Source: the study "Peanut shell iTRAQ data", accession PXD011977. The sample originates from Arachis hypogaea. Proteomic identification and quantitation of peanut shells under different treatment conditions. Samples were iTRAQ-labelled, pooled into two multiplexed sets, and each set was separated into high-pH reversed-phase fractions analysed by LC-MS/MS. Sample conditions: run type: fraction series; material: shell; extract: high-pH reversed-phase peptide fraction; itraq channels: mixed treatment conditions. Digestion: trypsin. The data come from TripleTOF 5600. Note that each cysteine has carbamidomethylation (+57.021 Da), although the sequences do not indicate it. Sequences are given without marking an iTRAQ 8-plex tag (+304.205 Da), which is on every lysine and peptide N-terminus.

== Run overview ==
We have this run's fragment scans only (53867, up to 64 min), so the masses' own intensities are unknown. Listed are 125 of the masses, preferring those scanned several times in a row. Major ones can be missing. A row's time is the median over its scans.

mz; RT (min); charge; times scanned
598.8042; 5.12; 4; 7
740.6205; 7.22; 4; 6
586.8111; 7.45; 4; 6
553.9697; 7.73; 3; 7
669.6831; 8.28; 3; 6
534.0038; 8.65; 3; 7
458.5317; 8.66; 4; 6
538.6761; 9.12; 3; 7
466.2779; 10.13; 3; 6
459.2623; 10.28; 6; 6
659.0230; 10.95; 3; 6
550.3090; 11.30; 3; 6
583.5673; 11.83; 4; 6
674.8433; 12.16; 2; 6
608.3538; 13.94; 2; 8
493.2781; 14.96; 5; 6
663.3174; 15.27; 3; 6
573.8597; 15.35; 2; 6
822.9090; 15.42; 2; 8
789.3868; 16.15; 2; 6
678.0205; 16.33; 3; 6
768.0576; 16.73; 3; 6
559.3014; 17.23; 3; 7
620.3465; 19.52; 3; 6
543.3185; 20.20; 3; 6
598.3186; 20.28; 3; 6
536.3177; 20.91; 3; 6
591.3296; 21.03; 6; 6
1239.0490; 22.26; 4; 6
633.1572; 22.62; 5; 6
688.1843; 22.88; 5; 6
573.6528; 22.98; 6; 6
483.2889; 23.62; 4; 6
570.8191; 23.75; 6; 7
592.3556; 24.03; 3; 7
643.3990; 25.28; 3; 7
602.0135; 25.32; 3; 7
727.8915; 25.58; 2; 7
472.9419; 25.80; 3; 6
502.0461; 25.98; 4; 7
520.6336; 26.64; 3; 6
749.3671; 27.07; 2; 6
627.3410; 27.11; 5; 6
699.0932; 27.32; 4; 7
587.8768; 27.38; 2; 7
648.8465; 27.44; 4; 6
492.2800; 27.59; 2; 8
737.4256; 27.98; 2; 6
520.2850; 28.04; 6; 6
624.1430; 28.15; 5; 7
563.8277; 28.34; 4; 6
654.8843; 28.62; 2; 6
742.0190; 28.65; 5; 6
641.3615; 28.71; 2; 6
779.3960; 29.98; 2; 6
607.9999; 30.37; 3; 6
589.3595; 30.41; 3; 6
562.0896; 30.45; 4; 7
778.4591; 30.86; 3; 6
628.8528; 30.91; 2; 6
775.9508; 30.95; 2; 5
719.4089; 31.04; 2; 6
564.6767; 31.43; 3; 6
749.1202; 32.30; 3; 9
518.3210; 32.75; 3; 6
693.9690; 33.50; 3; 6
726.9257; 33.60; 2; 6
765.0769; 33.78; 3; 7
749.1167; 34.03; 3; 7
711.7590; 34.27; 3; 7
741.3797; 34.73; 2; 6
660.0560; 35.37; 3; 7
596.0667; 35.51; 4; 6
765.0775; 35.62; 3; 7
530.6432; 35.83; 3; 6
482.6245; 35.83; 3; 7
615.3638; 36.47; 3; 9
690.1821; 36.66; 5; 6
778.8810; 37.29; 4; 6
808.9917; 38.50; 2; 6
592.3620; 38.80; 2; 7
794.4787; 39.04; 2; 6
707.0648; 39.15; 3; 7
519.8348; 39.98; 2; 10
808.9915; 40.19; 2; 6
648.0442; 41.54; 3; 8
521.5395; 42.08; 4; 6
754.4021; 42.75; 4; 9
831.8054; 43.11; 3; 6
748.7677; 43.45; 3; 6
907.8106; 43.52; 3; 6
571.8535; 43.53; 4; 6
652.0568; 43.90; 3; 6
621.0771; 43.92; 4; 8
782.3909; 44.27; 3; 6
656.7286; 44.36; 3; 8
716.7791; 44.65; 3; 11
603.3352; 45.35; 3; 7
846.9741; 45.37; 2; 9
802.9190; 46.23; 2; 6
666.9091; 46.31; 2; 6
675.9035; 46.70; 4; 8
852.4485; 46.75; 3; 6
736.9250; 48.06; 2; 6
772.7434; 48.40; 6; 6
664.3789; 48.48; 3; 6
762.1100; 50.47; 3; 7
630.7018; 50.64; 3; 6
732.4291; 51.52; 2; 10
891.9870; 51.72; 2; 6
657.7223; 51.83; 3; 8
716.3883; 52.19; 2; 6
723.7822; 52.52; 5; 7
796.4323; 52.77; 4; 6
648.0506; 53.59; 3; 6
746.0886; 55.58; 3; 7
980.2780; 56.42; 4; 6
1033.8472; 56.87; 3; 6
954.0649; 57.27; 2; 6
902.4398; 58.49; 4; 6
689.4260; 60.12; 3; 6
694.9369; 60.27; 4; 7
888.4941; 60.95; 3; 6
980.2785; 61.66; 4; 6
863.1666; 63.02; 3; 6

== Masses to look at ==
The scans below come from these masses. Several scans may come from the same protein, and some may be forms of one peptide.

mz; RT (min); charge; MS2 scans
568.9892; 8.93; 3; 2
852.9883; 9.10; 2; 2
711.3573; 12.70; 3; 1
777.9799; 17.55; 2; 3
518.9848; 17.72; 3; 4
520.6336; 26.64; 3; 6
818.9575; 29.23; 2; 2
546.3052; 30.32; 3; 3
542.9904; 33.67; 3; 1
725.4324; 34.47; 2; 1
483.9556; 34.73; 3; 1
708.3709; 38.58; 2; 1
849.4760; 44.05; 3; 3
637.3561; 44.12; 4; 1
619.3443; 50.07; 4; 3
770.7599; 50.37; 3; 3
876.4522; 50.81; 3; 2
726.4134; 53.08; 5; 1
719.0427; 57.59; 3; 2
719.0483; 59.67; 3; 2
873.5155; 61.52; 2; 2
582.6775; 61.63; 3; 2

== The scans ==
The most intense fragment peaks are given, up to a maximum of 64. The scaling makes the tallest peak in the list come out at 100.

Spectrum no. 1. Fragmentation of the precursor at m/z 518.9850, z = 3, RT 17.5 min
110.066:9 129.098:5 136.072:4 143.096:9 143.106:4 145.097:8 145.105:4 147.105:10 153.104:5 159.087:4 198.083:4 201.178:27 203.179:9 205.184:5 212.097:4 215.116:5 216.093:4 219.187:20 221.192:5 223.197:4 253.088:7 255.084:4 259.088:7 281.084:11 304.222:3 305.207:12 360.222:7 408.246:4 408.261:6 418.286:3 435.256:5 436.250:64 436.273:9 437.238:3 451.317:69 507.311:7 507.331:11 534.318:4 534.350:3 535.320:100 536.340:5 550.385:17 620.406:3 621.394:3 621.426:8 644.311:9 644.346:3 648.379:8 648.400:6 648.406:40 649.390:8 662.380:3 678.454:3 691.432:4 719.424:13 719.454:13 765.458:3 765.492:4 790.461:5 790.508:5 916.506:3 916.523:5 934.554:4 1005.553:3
Fragment assignments: 451.317: y1 +K; 550.385: y2 +V; 621.426: y3 +A; 678.454: y4 +G; 765.492: y5 +S; 436.250: b1 +M; 535.320: b2 +V; 648.406: b3 +I; 719.454: b4 +A; 1005.553: b8; 916.523: b7-H2O; 408.261: a1; 507.331: a2; 620.406: a3
ID: MVIAASGAVK, probability 99%
Source protein: mitochondrial processing peptidase (Ahy_A07g035393, A0A445CDV5)

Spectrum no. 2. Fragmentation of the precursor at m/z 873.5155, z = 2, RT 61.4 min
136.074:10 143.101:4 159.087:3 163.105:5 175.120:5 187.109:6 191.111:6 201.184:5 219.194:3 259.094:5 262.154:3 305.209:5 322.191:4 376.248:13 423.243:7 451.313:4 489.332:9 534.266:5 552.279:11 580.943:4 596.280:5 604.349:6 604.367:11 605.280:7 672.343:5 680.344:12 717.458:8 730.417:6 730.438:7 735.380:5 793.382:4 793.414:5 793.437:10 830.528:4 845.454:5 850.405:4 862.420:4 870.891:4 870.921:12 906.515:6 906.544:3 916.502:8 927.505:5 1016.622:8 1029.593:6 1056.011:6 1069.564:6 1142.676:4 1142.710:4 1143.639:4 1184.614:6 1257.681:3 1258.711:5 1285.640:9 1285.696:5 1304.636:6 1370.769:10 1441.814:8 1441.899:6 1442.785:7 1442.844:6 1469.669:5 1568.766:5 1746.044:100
Fragment assignments: 175.120: y1 +R; 262.154: y2 +S; 730.417: y6; 845.454: y7 +D; 916.502: y8 +A; 1029.593: y9 +L; 1142.676: y10 +I; 1257.681: y11 +D; 1370.769: y12 +L; 376.248: b1 +A; 489.332: b2 +L; 604.367: b3 +D; 717.458: b4 +I; 830.528: b5 +L
ID: ALDILADILQNSR, probability 99%
Source protein: mitochondrial processing peptidase (Ahy_A07g035393, A0A445CDV5)

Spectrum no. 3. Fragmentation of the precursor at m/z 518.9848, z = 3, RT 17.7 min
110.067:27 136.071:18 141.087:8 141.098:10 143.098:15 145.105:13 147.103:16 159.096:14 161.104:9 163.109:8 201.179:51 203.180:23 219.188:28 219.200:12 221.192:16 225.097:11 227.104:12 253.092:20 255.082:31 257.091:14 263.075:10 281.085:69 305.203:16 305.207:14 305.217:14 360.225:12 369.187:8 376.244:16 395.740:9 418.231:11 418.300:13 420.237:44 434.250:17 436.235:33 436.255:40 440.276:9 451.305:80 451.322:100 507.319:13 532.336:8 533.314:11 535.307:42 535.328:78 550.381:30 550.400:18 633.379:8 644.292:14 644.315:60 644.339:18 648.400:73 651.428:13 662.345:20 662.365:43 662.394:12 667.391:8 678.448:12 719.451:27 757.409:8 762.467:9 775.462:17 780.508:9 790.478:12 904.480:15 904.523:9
Same precursor as scan 1 and at about the same time. Recurring here: that scan's b1, b2, b3, b4, y1, y2 and y4.
Fragment assignments: 451.322: y1 +K; 550.381: y2 +V; 678.448: y4 +GA; 436.255: b1 +M; 535.328: b2 +V; 648.400: b3 +I; 719.451: b4 +A; 790.478: b5 +A; 507.319: a2
ID: MVIAASGAVK, probability 99%
Source protein: mitochondrial processing peptidase (Ahy_A07g035393, A0A445CDV5)

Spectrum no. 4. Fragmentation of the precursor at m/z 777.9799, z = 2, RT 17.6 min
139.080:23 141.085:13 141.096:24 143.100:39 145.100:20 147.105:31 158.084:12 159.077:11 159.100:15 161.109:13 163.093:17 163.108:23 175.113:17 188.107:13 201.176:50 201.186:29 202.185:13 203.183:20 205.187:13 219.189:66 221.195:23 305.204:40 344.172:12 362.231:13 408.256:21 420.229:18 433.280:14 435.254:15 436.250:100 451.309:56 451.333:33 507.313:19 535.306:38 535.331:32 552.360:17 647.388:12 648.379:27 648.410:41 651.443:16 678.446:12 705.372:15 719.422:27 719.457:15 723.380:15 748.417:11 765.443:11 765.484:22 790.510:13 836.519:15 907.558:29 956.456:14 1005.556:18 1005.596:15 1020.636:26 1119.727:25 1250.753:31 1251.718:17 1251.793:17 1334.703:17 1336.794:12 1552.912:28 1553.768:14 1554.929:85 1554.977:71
The same neutral mass as scan 1, at another charge and at about the same time. The peaks in common include that scan's b1, b2, b3, b4, b8, y1, y4 and y5.
Fragment assignments: 451.309: y1 +K; 678.446: y4 +GAV; 765.484: y5 +S; 836.519: y6 +A; 907.558: y7 +A; 1020.636: y8 +I; 1119.727: y9 +V; 436.250: b1 +M; 535.331: b2 +V; 648.410: b3 +I; 719.457: b4 +A; 1005.556: b8; 408.256: a1
ID: MVIAASGAVK, probability 99%
Source protein: mitochondrial processing peptidase (Ahy_A07g035393, A0A445CDV5)

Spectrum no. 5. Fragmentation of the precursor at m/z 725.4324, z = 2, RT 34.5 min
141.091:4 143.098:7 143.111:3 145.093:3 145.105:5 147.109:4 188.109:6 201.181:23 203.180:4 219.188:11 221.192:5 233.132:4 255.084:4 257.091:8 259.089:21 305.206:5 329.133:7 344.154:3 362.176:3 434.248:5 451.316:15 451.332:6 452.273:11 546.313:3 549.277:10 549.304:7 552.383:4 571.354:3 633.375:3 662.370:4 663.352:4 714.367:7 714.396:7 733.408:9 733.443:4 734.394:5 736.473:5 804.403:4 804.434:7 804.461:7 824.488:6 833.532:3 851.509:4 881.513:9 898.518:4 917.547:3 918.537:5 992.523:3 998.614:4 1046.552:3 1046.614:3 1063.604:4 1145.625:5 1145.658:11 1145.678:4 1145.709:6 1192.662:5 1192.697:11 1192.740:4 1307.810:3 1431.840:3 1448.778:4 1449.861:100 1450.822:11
Fragment assignments: 451.316: y1 +K; 736.473: y4 +LAT; 851.509: y5 +D; 452.273: b1 +F; 714.367: b3 +FD; 571.354: a2
ID: FFDLATK, probability 90%
Source protein: Bet v I/Major latex protein domain-containing protein (Ahy_B08g090255, A0A444XZY2)

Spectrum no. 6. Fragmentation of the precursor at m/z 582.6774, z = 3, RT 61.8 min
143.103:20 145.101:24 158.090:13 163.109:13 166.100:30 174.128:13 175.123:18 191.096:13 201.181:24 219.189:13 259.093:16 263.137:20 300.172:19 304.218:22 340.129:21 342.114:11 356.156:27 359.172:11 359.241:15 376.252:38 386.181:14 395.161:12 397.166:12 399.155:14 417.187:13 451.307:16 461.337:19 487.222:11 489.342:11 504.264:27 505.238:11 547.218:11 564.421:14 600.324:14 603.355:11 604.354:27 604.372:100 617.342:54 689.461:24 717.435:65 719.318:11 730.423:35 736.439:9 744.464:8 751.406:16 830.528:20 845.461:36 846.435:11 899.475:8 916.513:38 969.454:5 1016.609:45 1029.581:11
Same neutral mass as scan 2, in a different charge state and at about the same time. Recurring here: that scan's b1, b2, b3, b5, y1, y6, y7 and y9.
Fragment assignments: 175.123: y1 +R; 504.264: y4 +QNS; 617.342: y5 +L; 730.423: y6 +I; 845.461: y7 +D; 1029.581: y9 +LA; 376.252: b1 +A; 489.342: b2 +L; 604.354: b3 +D; 717.435: b4 +I; 830.528: b5 +L; 1016.609: b7 +AD; 158.090: y1-NH3; 359.172: y3-NH3; 487.222: y4-NH3; 600.324: y5-NH3; 300.172: y5-H2O++; 899.475: y8-NH3; 461.337: a2
ID: ALDILADILQNSR, probability 99%
Source protein: mitochondrial processing peptidase (Ahy_A07g035393, A0A445CDV5)

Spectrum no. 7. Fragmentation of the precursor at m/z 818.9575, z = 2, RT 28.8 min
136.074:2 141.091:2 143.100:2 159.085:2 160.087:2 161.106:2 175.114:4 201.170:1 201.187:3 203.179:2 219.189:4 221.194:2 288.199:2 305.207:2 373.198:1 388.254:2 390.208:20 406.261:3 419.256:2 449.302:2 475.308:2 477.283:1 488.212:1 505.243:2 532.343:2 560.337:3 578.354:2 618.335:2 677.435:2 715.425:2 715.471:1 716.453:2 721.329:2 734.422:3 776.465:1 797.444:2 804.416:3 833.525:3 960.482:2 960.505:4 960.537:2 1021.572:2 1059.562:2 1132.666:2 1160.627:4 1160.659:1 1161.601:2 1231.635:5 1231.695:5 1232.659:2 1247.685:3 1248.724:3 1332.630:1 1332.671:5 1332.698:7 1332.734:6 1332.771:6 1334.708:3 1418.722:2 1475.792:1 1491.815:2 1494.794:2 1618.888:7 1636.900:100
Fragment assignments: 390.208: y4; 505.243: y5 +D; 804.416: y7 +WI; 960.482: y9 +GV; 1059.562: y10 +V; 1160.627: y11 +T; 1231.635: y12 +A; 406.261: b1 +T; 578.354: b3 +AT; 734.422: b5 +VG; 1132.666: b8 +VWI; 1247.685: b9 +D; 488.212: y5-NH3; 560.337: b3-H2O; 449.302: a2; 1636.900: precursor
ID: TATVGVWIDAGSR, probability 99%
Source protein: mitochondrial processing peptidase (Ahy_A07g035393, A0A445CDV5)

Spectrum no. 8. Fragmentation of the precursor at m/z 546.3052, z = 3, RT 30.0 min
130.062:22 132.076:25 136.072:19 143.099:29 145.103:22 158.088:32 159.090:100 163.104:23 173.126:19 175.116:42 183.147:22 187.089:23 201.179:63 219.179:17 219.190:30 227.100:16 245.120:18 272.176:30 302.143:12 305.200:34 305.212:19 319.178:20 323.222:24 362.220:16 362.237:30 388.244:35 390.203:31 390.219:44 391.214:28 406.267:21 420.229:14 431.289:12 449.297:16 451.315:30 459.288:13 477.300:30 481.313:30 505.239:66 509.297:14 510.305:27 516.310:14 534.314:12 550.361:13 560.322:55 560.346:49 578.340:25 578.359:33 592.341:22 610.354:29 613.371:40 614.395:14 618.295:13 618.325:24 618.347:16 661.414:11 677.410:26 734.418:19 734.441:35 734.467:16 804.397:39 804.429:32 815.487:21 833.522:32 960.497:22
Same neutral mass as scan 7, at another charge. Shared peaks include scan 7's b1, b3, y4, y5, y7 and y9.
Fragment assignments: 175.116: y1 +R; 319.178: y3 +GS; 390.203: y4 +A; 505.239: y5 +D; 618.325: y6 +I; 804.397: y7 +W; 960.497: y9 +GV; 406.267: b1 +T; 477.300: b2 +A; 578.340: b3 +T; 677.410: b4 +V; 734.441: b5 +G; 833.522: b6 +V; 245.120: y2-NH3; 302.143: y3-NH3; 459.288: b2-H2O; 560.346: b3-H2O; 815.487: b6-H2O; 449.297: a2; 550.361: a3; 159.090: Imm-W; 305.212: cleaved tag
ID: TATVGVWIDAGSR, probability 99%
Source protein: mitochondrial processing peptidase (Ahy_A07g035393, A0A445CDV5)

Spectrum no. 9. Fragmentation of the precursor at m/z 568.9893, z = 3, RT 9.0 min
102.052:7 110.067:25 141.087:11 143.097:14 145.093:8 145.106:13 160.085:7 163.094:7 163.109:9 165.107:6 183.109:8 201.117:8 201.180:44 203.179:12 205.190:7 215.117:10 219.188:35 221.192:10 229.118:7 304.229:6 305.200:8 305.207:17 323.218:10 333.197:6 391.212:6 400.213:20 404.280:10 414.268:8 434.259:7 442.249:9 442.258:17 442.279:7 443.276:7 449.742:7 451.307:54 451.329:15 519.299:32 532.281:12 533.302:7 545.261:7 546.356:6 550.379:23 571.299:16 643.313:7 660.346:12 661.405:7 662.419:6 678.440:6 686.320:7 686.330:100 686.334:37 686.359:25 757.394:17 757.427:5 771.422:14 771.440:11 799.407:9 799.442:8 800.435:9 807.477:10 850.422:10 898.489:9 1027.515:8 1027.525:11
Fragment assignments: 451.307: y1 +K; 550.379: y2 +V; 678.440: y3 +Q; 807.477: y4 +E; 571.299: b2 +HE; 686.334: b3 +D; 799.407: b4 +I; 400.213: b4++; 898.489: b5 +V; 449.742: b5++; 1027.525: b6 +E; 661.405: y3-NH3; 391.212: b4-H2O++; 414.268: a1; 771.422: a4; 102.052: Imm-E; 305.207: cleaved tag
ID: HEDIVEQVK, probability 90%
Source protein: mitochondrial processing peptidase (Ahy_A07g035393, A0A445CDV5)

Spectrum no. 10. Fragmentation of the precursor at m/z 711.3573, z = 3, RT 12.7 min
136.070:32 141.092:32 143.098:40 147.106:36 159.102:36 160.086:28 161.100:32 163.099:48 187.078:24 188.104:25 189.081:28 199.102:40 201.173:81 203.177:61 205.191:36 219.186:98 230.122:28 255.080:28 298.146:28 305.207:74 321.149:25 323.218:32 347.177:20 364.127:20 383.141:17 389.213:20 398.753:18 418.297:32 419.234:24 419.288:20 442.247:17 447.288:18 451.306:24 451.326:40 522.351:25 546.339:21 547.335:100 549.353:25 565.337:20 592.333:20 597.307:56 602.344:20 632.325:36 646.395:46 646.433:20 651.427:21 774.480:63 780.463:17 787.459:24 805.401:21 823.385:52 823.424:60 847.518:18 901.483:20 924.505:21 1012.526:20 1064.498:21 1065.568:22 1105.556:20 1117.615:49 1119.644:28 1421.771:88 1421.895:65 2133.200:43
Fragment assignments: 597.307: y5; 823.385: y7 +PE; 418.297: b1 +I; 547.335: b2 +E; 646.395: b3 +V; 774.480: b4 +Q; 1064.498: y10-CH4SO
ID: IEVQTEGM[+15.9949]TPETGTYR, probability 90%
Source protein: non-specific serine/threonine protein kinase (Ahy_A05g023424, A0A444YZ58)

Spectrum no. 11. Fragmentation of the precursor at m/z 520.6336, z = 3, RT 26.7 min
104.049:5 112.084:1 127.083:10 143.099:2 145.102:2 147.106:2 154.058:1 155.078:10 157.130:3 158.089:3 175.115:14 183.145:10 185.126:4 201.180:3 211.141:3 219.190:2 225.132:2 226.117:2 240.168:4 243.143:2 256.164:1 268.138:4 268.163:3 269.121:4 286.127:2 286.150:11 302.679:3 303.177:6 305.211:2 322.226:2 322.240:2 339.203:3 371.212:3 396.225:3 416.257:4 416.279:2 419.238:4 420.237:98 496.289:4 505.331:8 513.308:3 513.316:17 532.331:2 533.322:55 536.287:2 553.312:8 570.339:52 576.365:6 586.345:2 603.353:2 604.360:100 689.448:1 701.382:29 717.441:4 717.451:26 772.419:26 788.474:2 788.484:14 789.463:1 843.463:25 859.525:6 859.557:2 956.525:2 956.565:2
Fragment assignments: 175.115: y1 +R; 303.177: y2 +Q; 416.257: y3 +I; 513.316: y4 +P; 570.339: y5 +G; 701.382: y6 +M; 772.419: y7 +A; 843.463: y8 +A; 956.525: y9 +I; 420.237: b1 +D; 533.322: b2 +I; 604.360: b3 +A; 717.441: b4 +I; 788.484: b5 +A; 859.525: b6 +A; 158.089: y1-NH3; 286.150: y2-NH3; 496.289: y4-NH3; 553.312: y5-NH3; 586.345: b3-H2O; 505.331: a2; 576.365: a3; 689.448: a4; 256.164: internal-AIA; 268.163: internal-GPI; 339.203: internal-PIQ; 396.225: internal-GPIQ; 305.211: cleaved tag
ID: DIAIAAMGPIQR, probability 99%
Source protein: mitochondrial processing peptidase (Ahy_A07g035393, A0A445CDV5)

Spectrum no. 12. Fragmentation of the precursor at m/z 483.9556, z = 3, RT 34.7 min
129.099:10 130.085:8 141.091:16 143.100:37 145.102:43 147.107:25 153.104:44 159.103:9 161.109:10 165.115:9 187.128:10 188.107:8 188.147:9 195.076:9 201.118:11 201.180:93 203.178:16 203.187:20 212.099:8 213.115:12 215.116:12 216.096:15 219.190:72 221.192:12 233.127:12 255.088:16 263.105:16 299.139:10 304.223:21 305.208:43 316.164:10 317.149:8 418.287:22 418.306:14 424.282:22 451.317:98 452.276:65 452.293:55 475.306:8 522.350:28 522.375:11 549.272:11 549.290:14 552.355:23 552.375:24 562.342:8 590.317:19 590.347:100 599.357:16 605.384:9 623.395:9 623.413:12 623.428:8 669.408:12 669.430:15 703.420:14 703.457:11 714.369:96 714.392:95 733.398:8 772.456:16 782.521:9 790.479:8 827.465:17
Same neutral mass as scan 5, in a different charge state and at about the same time. The peaks in common include scan 5's b1, b3 and y1.
Fragment assignments: 451.317: y1 +K; 552.375: y2 +T; 623.395: y3 +A; 452.276: b1 +F; 599.357: b2 +F; 714.369: b3 +D; 827.465: b4 +L; 605.384: y3-H2O; 424.282: a1
ID: FFDLATK, probability 99%
Source protein: Bet v I/Major latex protein domain-containing protein (Ahy_B08g090255, A0A444XZY2)

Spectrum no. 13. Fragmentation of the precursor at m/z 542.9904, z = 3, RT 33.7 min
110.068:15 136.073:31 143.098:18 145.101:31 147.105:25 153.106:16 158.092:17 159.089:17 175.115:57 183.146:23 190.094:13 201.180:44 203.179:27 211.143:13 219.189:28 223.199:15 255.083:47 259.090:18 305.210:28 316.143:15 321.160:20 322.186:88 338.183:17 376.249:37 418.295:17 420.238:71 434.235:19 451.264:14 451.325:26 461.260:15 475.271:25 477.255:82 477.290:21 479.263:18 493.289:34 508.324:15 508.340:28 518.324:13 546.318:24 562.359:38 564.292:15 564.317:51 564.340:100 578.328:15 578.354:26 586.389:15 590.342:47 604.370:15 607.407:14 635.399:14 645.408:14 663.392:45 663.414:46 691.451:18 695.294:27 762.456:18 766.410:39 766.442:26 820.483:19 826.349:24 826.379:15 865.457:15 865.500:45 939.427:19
Fragment assignments: 175.115: y1 +R; 338.183: y2 +Y; 451.264: y3 +L; 766.410: y6 +SDI; 865.457: y7 +V; 493.289: b2 +TS; 564.340: b3 +A; 663.392: b4 +V; 762.456: b5 +V; 158.092: y1-NH3; 321.160: y2-NH3; 434.235: y3-NH3; 475.271: b2-H2O; 546.318: b3-H2O; 635.399: a4; 136.073: Imm-Y; 305.210: cleaved tag
ID: TSAVVVSDILYR, probability 99%
Source protein: Polygalacturonase (Ahy_A06g027168, A0A445CMU7)

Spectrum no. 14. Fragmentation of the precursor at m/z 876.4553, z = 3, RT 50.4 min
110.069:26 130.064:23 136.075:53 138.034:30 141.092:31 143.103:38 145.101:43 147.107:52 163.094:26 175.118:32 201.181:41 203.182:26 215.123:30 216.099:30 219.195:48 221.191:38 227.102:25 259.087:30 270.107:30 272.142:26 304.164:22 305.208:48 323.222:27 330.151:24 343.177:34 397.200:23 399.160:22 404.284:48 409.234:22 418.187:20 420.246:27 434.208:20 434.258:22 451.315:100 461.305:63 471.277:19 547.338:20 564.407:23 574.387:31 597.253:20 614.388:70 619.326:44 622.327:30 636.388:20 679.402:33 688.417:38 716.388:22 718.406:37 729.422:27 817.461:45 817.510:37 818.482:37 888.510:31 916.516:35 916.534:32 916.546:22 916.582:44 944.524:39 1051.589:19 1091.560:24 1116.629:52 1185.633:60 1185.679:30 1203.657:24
Fragment assignments: 451.315: y1 +K; 614.388: y2 +Y; 729.422: y3 +N[+0.9840]; 1091.560: y6 +FNT; 404.284: b1 +V; 461.305: b2 +G; 574.387: b3 +I; 688.417: b4 +N; 817.461: b5 +E; 916.546: b6 +V; 1116.629: b8 +AE; 1203.657: b9 +S; 1185.633: b9-H2O; 434.208: internal-AFNT; 136.075: Imm-Y
ID: VGINEVAESMMAFNTN[+0.9840]YK, probability 90% or VGINEVAESMMAFN[+0.9840]TNYK, probability 5%
The fragments leave the site open.
Source protein: mitochondrial processing peptidase (Ahy_A07g035393, A0A445CDV5)

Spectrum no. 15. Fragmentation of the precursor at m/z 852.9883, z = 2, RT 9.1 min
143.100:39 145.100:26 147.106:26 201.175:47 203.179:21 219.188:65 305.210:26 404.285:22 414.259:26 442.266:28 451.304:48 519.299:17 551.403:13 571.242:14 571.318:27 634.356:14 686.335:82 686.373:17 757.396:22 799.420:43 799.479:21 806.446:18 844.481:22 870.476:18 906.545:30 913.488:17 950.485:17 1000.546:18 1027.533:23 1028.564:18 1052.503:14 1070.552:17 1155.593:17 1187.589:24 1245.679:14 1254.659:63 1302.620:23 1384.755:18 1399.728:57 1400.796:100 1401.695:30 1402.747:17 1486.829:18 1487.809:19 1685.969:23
The same neutral mass as scan 9, in a different charge state and at about the same time. Shared peaks include scan 9's b3, b4 and b6.
Fragment assignments: 906.545: y5; 442.266: b1 +H; 571.318: b2 +E; 686.335: b3 +D; 799.420: b4 +I; 1027.533: b6 +VE; 1155.593: b7 +Q; 1254.659: b8 +V; 1245.679: y8-H2O; 844.481: precursor-NH3++; 305.210: cleaved tag
ID: HEDIVEQVK, probability 99%
Source protein: mitochondrial processing peptidase (Ahy_A07g035393, A0A445CDV5)

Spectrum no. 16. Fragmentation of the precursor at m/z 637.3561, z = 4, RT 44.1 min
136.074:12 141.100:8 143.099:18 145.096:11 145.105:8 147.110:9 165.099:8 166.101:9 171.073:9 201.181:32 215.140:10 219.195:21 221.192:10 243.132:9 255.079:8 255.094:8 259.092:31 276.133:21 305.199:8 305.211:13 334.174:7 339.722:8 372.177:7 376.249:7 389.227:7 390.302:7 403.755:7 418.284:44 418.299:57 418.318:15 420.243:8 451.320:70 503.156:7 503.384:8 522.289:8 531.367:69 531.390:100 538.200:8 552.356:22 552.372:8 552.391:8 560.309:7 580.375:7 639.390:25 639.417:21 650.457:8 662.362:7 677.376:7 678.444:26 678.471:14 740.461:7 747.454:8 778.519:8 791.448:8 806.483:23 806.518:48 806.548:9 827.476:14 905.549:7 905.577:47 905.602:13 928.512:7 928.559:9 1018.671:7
Fragment assignments: 451.320: y1 +K; 552.372: y2 +T; 639.390: y3 +S; 827.476: y5 +ST; 928.512: y6 +T; 418.299: b1 +L; 531.390: b2 +I; 678.444: b3 +F; 806.518: b4 +Q; 905.577: b5 +V; 1018.671: b6 +I; 390.302: a1; 503.384: a2; 650.457: a3; 778.519: a4; 305.211: cleaved tag
ID: LIFQVIENNDGATSTSTK, probability 99%
Source protein: Bet v I/Major latex protein domain-containing protein (Ahy_B08g090255, A0A444XZY2)

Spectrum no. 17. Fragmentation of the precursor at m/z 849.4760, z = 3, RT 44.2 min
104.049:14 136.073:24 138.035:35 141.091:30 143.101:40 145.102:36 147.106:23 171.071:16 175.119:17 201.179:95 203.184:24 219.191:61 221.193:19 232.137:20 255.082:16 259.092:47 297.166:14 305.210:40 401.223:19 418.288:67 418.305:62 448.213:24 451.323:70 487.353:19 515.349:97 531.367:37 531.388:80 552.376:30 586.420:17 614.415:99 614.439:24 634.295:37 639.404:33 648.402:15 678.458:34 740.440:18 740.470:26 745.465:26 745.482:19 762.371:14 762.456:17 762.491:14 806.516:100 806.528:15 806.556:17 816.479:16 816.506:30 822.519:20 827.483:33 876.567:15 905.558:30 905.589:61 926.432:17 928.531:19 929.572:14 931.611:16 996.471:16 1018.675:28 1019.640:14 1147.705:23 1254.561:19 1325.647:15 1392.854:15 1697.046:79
Same neutral mass as scan 16, at another charge and at about the same time. Shared peaks include that scan's b4, b5, b6, y1, y2, y3, y5 and y6.
Fragment assignments: 451.323: y1 +K; 552.376: y2 +T; 639.404: y3 +S; 740.440: y4 +T; 827.483: y5 +S; 928.531: y6 +T; 418.305: b1 +L; 531.388: b2 +I; 678.458: b3 +F; 806.516: b4 +Q; 905.589: b5 +V; 1018.675: b6 +I; 1147.705: b7 +E
ID: LIFQVIENNDGATSTSTK, probability 99%
Source protein: Bet v I/Major latex protein domain-containing protein (Ahy_B08g090255, A0A444XZY2)

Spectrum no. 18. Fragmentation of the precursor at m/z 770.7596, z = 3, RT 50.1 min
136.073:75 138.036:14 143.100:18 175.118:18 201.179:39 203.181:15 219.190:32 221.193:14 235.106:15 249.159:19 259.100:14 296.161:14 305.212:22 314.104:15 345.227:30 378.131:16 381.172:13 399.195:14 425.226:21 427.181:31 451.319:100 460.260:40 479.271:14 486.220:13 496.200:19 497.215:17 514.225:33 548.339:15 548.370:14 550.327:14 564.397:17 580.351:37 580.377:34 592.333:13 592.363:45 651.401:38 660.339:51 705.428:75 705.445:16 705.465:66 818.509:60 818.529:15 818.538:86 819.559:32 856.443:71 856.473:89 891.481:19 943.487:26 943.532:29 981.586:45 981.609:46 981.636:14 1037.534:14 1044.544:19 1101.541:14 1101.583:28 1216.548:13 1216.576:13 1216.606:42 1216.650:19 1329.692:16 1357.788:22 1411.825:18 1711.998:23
Fragment assignments: 175.118: y1 +R; 345.227: y3 +IG; 460.260: y4 +D; 660.339: y6 +AE; 856.443: y8 +PV; 943.487: y9 +S; 1044.544: y10 +T; 1101.541: y11 +G; 1216.576: y12 +D; 479.271: b2 +SS; 592.363: b3 +L; 705.445: b4 +L; 818.529: b5 +L; 981.586: b6 +Y; 136.073: Imm-Y; 305.212: cleaved tag
ID: SSLLLYIDGTSPVAEDIGR, probability 99%
Source protein: mitochondrial processing peptidase (Ahy_A07g035393, A0A445CDV5)

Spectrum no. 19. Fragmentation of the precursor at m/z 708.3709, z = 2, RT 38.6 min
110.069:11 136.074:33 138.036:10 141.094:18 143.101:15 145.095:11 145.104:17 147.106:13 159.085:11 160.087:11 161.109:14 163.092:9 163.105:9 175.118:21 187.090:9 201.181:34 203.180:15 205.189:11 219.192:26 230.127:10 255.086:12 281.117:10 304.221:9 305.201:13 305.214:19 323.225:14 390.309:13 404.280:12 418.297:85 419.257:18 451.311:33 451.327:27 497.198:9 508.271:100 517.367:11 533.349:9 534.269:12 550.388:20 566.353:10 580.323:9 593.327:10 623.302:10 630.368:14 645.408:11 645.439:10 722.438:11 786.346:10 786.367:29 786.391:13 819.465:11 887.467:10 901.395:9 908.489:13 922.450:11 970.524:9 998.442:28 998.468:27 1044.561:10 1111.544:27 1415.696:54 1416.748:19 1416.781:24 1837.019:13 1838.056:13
Fragment assignments: 175.118: y1 +R; 508.271: y3 +WF; 623.302: y4 +N[+0.9840]; 786.367: y5 +Y; 901.395: y6 +D; 998.442: y7 +P; 418.297: b1 +L; 630.368: b3 +PD; 908.489: b5 +YN[+0.9840]; 390.309: a1; 136.074: Imm-Y; 305.214: cleaved tag
ID: LPDYN[+0.9840]WFR, probability 99%
Source protein: mitochondrial processing peptidase (Ahy_A07g035393, A0A445CDV5)

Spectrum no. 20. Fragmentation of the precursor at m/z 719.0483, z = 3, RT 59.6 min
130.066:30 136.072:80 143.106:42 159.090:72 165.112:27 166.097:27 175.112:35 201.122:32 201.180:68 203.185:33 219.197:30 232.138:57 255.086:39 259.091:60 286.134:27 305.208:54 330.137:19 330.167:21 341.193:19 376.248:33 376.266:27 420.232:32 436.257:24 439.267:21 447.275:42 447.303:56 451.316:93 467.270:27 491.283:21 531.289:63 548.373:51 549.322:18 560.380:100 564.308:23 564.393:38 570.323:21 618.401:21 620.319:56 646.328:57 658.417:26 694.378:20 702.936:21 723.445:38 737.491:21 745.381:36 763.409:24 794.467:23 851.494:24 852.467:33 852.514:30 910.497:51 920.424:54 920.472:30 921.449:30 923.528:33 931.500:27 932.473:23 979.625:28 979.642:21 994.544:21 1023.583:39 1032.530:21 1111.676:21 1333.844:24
Fragment assignments: 232.138: y2 +GR; 531.289: y5 +ALN[+0.9840]; 745.381: y7 +VD; 1032.530: y9 +TW; 376.248: b1 +A; 560.380: b3 +AL; 723.445: b4 +Y; 852.467: b5 +E; 923.528: b6 +A; 994.544: b7 +A; 330.137: y3-NH3; 159.090: Imm-W
ID: AALYEAAETWVDALN[+0.9840]GR, probability 20% or DAEGQDVLLFVDNIFR, probability 10% or another sequence or form, probability 70%
Source protein: Prostaglandin E synthase 2 (Ahy_A05g022856, A0A445D1R4), if the peptide is right

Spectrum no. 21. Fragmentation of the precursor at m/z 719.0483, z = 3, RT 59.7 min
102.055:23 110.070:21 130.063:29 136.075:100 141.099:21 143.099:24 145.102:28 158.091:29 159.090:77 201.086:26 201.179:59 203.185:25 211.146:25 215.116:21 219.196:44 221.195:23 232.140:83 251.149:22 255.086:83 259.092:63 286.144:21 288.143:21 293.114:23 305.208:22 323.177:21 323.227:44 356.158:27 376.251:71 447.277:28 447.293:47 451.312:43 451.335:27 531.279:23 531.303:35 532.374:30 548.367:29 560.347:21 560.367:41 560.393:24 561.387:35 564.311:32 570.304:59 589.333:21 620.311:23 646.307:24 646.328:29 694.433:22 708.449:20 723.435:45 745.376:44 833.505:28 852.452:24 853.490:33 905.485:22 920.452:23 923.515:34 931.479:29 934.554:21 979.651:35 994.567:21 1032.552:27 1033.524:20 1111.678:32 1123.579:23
Fragment assignments: 232.140: y2 +GR; 531.279: y5 +ALN[+0.9840]; 646.307: y6 +D; 745.376: y7 +V; 931.479: y8 +W; 376.251: b1 +A; 447.293: b2 +A; 560.367: b3 +L; 723.435: b4 +Y; 923.515: b6 +EA; 994.567: b7 +A; 1123.579: b8 +E; 158.091: y1-NH3; 215.116: y2-NH3; 532.374: a3; 102.055: Imm-E; 136.075: Imm-Y; 159.090: Imm-W
ID: AALYEAAETWVDALN[+0.9840]GR, probability 98%
Source protein: Prostaglandin E synthase 2 (Ahy_A05g022856, A0A445D1R4)

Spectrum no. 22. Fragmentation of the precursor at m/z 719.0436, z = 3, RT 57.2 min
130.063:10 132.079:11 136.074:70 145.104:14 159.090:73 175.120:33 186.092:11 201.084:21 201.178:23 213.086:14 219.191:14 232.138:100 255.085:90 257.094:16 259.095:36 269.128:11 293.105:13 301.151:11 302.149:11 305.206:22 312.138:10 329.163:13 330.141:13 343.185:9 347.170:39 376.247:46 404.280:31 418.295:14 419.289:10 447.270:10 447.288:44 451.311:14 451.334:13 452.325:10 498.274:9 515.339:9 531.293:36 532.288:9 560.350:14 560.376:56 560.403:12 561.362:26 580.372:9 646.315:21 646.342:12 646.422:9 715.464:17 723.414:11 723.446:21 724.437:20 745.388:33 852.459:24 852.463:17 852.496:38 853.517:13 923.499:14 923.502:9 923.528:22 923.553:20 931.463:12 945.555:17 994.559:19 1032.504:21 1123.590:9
The same precursor as scan 21, but 3 min earlier. Recurring here: scan 21's b4, b6, b7, b8, y2, y6, y7 and y8.
Fragment assignments: 175.120: y1 +R; 232.138: y2 +G; 347.170: y3 +N[+0.9840]; 531.293: y5 +AL; 646.315: y6 +D; 745.388: y7 +V; 931.463: y8 +W; 1032.504: y9 +T; 376.247: b1 +A; 447.288: b2 +A; 560.376: b3 +L; 723.446: b4 +Y; 852.463: b5 +E; 923.502: b6 +A; 994.559: b7 +A; 1123.590: b8 +E; 330.141: y3-NH3; 419.289: a2; 136.074: Imm-Y; 159.090: Imm-W
ID: AALYEAAETWVDALN[+0.9840]GR, probability 99%
Source protein: Prostaglandin E synthase 2 (Ahy_A05g022856, A0A445D1R4)

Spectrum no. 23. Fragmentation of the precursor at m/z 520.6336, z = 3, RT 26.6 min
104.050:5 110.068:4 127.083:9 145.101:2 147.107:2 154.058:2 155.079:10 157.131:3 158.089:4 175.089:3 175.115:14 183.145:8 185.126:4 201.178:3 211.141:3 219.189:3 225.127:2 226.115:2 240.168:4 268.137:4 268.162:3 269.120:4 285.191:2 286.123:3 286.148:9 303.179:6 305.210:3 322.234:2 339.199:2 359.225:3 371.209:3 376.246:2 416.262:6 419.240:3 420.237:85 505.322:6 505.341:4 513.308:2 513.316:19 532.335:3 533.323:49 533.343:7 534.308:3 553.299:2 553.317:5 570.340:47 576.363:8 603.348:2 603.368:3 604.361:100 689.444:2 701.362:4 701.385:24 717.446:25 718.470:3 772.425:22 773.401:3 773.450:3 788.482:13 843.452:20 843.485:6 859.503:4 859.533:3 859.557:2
The same precursor as scan 11 and at about the same time. The peaks in common include scan 11's b6, y2, y3, y4, y5, y6, y7 and y8.
Fragment assignments: 303.179: y2 +QR; 416.262: y3 +I; 513.316: y4 +P; 570.340: y5 +G; 701.385: y6 +M; 772.425: y7 +A; 843.452: y8 +A; 420.237: b1 +D; 533.323: b2 +I; 604.361: b3 +A; 717.446: b4 +I; 788.482: b5 +A; 859.533: b6 +A; 286.148: y2-NH3; 553.317: y5-NH3; 505.322: a2; 576.363: a3; 286.123: internal-MGP
ID: DIAIAAMGPIQR, probability 99%
Source protein: mitochondrial processing peptidase (Ahy_A07g035393, A0A445CDV5)

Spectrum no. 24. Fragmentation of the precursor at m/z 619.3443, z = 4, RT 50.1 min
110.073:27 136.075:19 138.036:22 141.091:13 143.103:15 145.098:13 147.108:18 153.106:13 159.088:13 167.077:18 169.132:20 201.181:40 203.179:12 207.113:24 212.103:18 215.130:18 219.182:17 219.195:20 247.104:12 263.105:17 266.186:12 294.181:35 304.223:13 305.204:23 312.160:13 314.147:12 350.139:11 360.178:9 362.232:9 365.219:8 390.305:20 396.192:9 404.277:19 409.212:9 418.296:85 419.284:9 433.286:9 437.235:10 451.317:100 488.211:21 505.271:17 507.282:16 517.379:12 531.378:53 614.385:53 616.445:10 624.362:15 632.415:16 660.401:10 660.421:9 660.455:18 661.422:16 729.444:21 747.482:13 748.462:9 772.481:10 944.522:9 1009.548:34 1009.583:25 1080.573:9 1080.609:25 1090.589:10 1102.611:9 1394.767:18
Fragment assignments: 451.317: y1 +K; 614.385: y2 +Y; 1394.767: y9; 418.296: b1 +I; 531.378: b2 +L; 660.421: b3 +E; 1009.548: b6 +SFD; 437.235: y4-NH3++; 729.444: b4-H2O; 390.305: a1; 294.181: internal-PPV; 365.219: internal-APPV; 488.211: internal-PNFE; 136.075: Imm-Y
ID: ILESFDAPPVPNFEYK, probability 90%
Source protein: Mitochondrial import inner membrane translocase subunit TIM17-2-like (Ahy_A08g040877, A0A445C0V5)

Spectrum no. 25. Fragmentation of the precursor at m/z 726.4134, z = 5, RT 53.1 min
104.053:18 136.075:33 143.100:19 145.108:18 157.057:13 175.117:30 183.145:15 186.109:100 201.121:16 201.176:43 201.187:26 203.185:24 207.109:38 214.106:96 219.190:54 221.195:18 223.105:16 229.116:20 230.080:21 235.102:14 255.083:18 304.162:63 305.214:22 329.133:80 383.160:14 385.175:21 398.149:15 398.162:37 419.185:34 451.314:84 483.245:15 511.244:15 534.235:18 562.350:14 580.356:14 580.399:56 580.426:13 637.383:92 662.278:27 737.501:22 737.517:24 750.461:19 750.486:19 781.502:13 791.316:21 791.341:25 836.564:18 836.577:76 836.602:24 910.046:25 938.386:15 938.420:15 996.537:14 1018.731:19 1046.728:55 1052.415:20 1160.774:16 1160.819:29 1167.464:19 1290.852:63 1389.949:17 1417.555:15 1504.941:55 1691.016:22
Fragment assignments: 451.314: y1 +K; 580.356: y2 +E; 637.383: y3 +G; 750.461: y4 +L; 996.537: y6 +DM; 737.517: b1 +K; 836.577: b2 +V; 1046.728: b4 +PI; 580.399: b5++ +L; 1290.852: b6 +M; 1504.941: b8 +VD; 1691.016: b10 +GE; 910.046: b11++ +Q; 562.350: y2-H2O; 1018.731: a4; 104.053: Imm-M; 305.214: cleaved tag
ID: KVPILMVDGEQLNDSSAIIDMLGEK, probability 99%
Source protein: Prostaglandin E synthase 2 (Ahy_A05g022856, A0A445D1R4)

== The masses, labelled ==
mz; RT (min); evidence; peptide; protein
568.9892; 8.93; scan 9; HEDIVEQVK; mitochondrial processing peptidase (A0A445CDV5)
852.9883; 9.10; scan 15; HEDIVEQVK; mitochondrial processing peptidase (A0A445CDV5)
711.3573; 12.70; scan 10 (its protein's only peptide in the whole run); IEVQTEGM[+15.9949]TPETGTYR; non-specific serine/threonine protein kinase (A0A444YZ58) (rests on one peptide)
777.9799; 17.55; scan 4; MVIAASGAVK; mitochondrial processing peptidase (A0A445CDV5)
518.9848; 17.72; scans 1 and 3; MVIAASGAVK; mitochondrial processing peptidase (A0A445CDV5)
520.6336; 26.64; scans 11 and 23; DIAIAAMGPIQR; mitochondrial processing peptidase (A0A445CDV5)
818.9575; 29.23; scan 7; TATVGVWIDAGSR; mitochondrial processing peptidase (A0A445CDV5)
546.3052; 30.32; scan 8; TATVGVWIDAGSR; mitochondrial processing peptidase (A0A445CDV5)
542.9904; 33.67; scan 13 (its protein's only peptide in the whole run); TSAVVVSDILYR; Polygalacturonase (A0A445CMU7) (rests on one peptide)
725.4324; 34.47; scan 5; FFDLATK; Bet v I/Major latex protein domain-containing protein (A0A444XZY2)
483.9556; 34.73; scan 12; FFDLATK; Bet v I/Major latex protein domain-containing protein (A0A444XZY2)
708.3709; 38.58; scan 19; LPDYN[+0.9840]WFR; mitochondrial processing peptidase (A0A445CDV5)
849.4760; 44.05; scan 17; LIFQVIENNDGATSTSTK; Bet v I/Major latex protein domain-containing protein (A0A444XZY2)
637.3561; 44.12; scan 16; LIFQVIENNDGATSTSTK; Bet v I/Major latex protein domain-containing protein (A0A444XZY2)
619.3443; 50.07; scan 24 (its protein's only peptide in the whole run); ILESFDAPPVPNFEYK; Mitochondrial import inner membrane translocase subunit TIM17-2-like (A0A445C0V5) (rests on one peptide)
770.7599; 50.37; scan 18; SSLLLYIDGTSPVAEDIGR; mitochondrial processing peptidase (A0A445CDV5)
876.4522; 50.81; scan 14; VGINEVAESMMAFNTN[+0.9840]YK (site uncertain); mitochondrial processing peptidase (A0A445CDV5)
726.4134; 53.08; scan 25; KVPILMVDGEQLNDSSAIIDMLGEK; Prostaglandin E synthase 2 (A0A445D1R4)
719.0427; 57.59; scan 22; AALYEAAETWVDALN[+0.9840]GR; Prostaglandin E synthase 2 (A0A445D1R4)
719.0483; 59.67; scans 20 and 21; AALYEAAETWVDALN[+0.9840]GR; Prostaglandin E synthase 2 (A0A445D1R4)
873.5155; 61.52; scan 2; ALDILADILQNSR; mitochondrial processing peptidase (A0A445CDV5)
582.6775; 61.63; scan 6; ALDILADILQNSR; mitochondrial processing peptidase (A0A445CDV5)

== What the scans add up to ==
- Scans 1, 2, 3, 4, 6, 7, 8, 9, 11, 14, 15, 18, 19 and 23: 8 peptides of mitochondrial processing peptidase (Ahy_A07g035393, A0A445CDV5). These scans cover residues 117-129, 192-204, 278-296, 382-399, 447-465 and 503-522 of its 530 residues.
- Scans 5, 12, 16 and 17: 2 peptides of Bet v I/Major latex protein domain-containing protein (Ahy_B08g090255, A0A444XZY2). These scans cover residues 20-26 and 102-119 of its 155 residues.
- Scans 21, 22 and 25: 2 peptides of Prostaglandin E synthase 2 (Ahy_A05g022856, A0A445D1R4). These scans cover residues 139-163 and 249-265 of its 321 residues. Scan 20 may belong here too.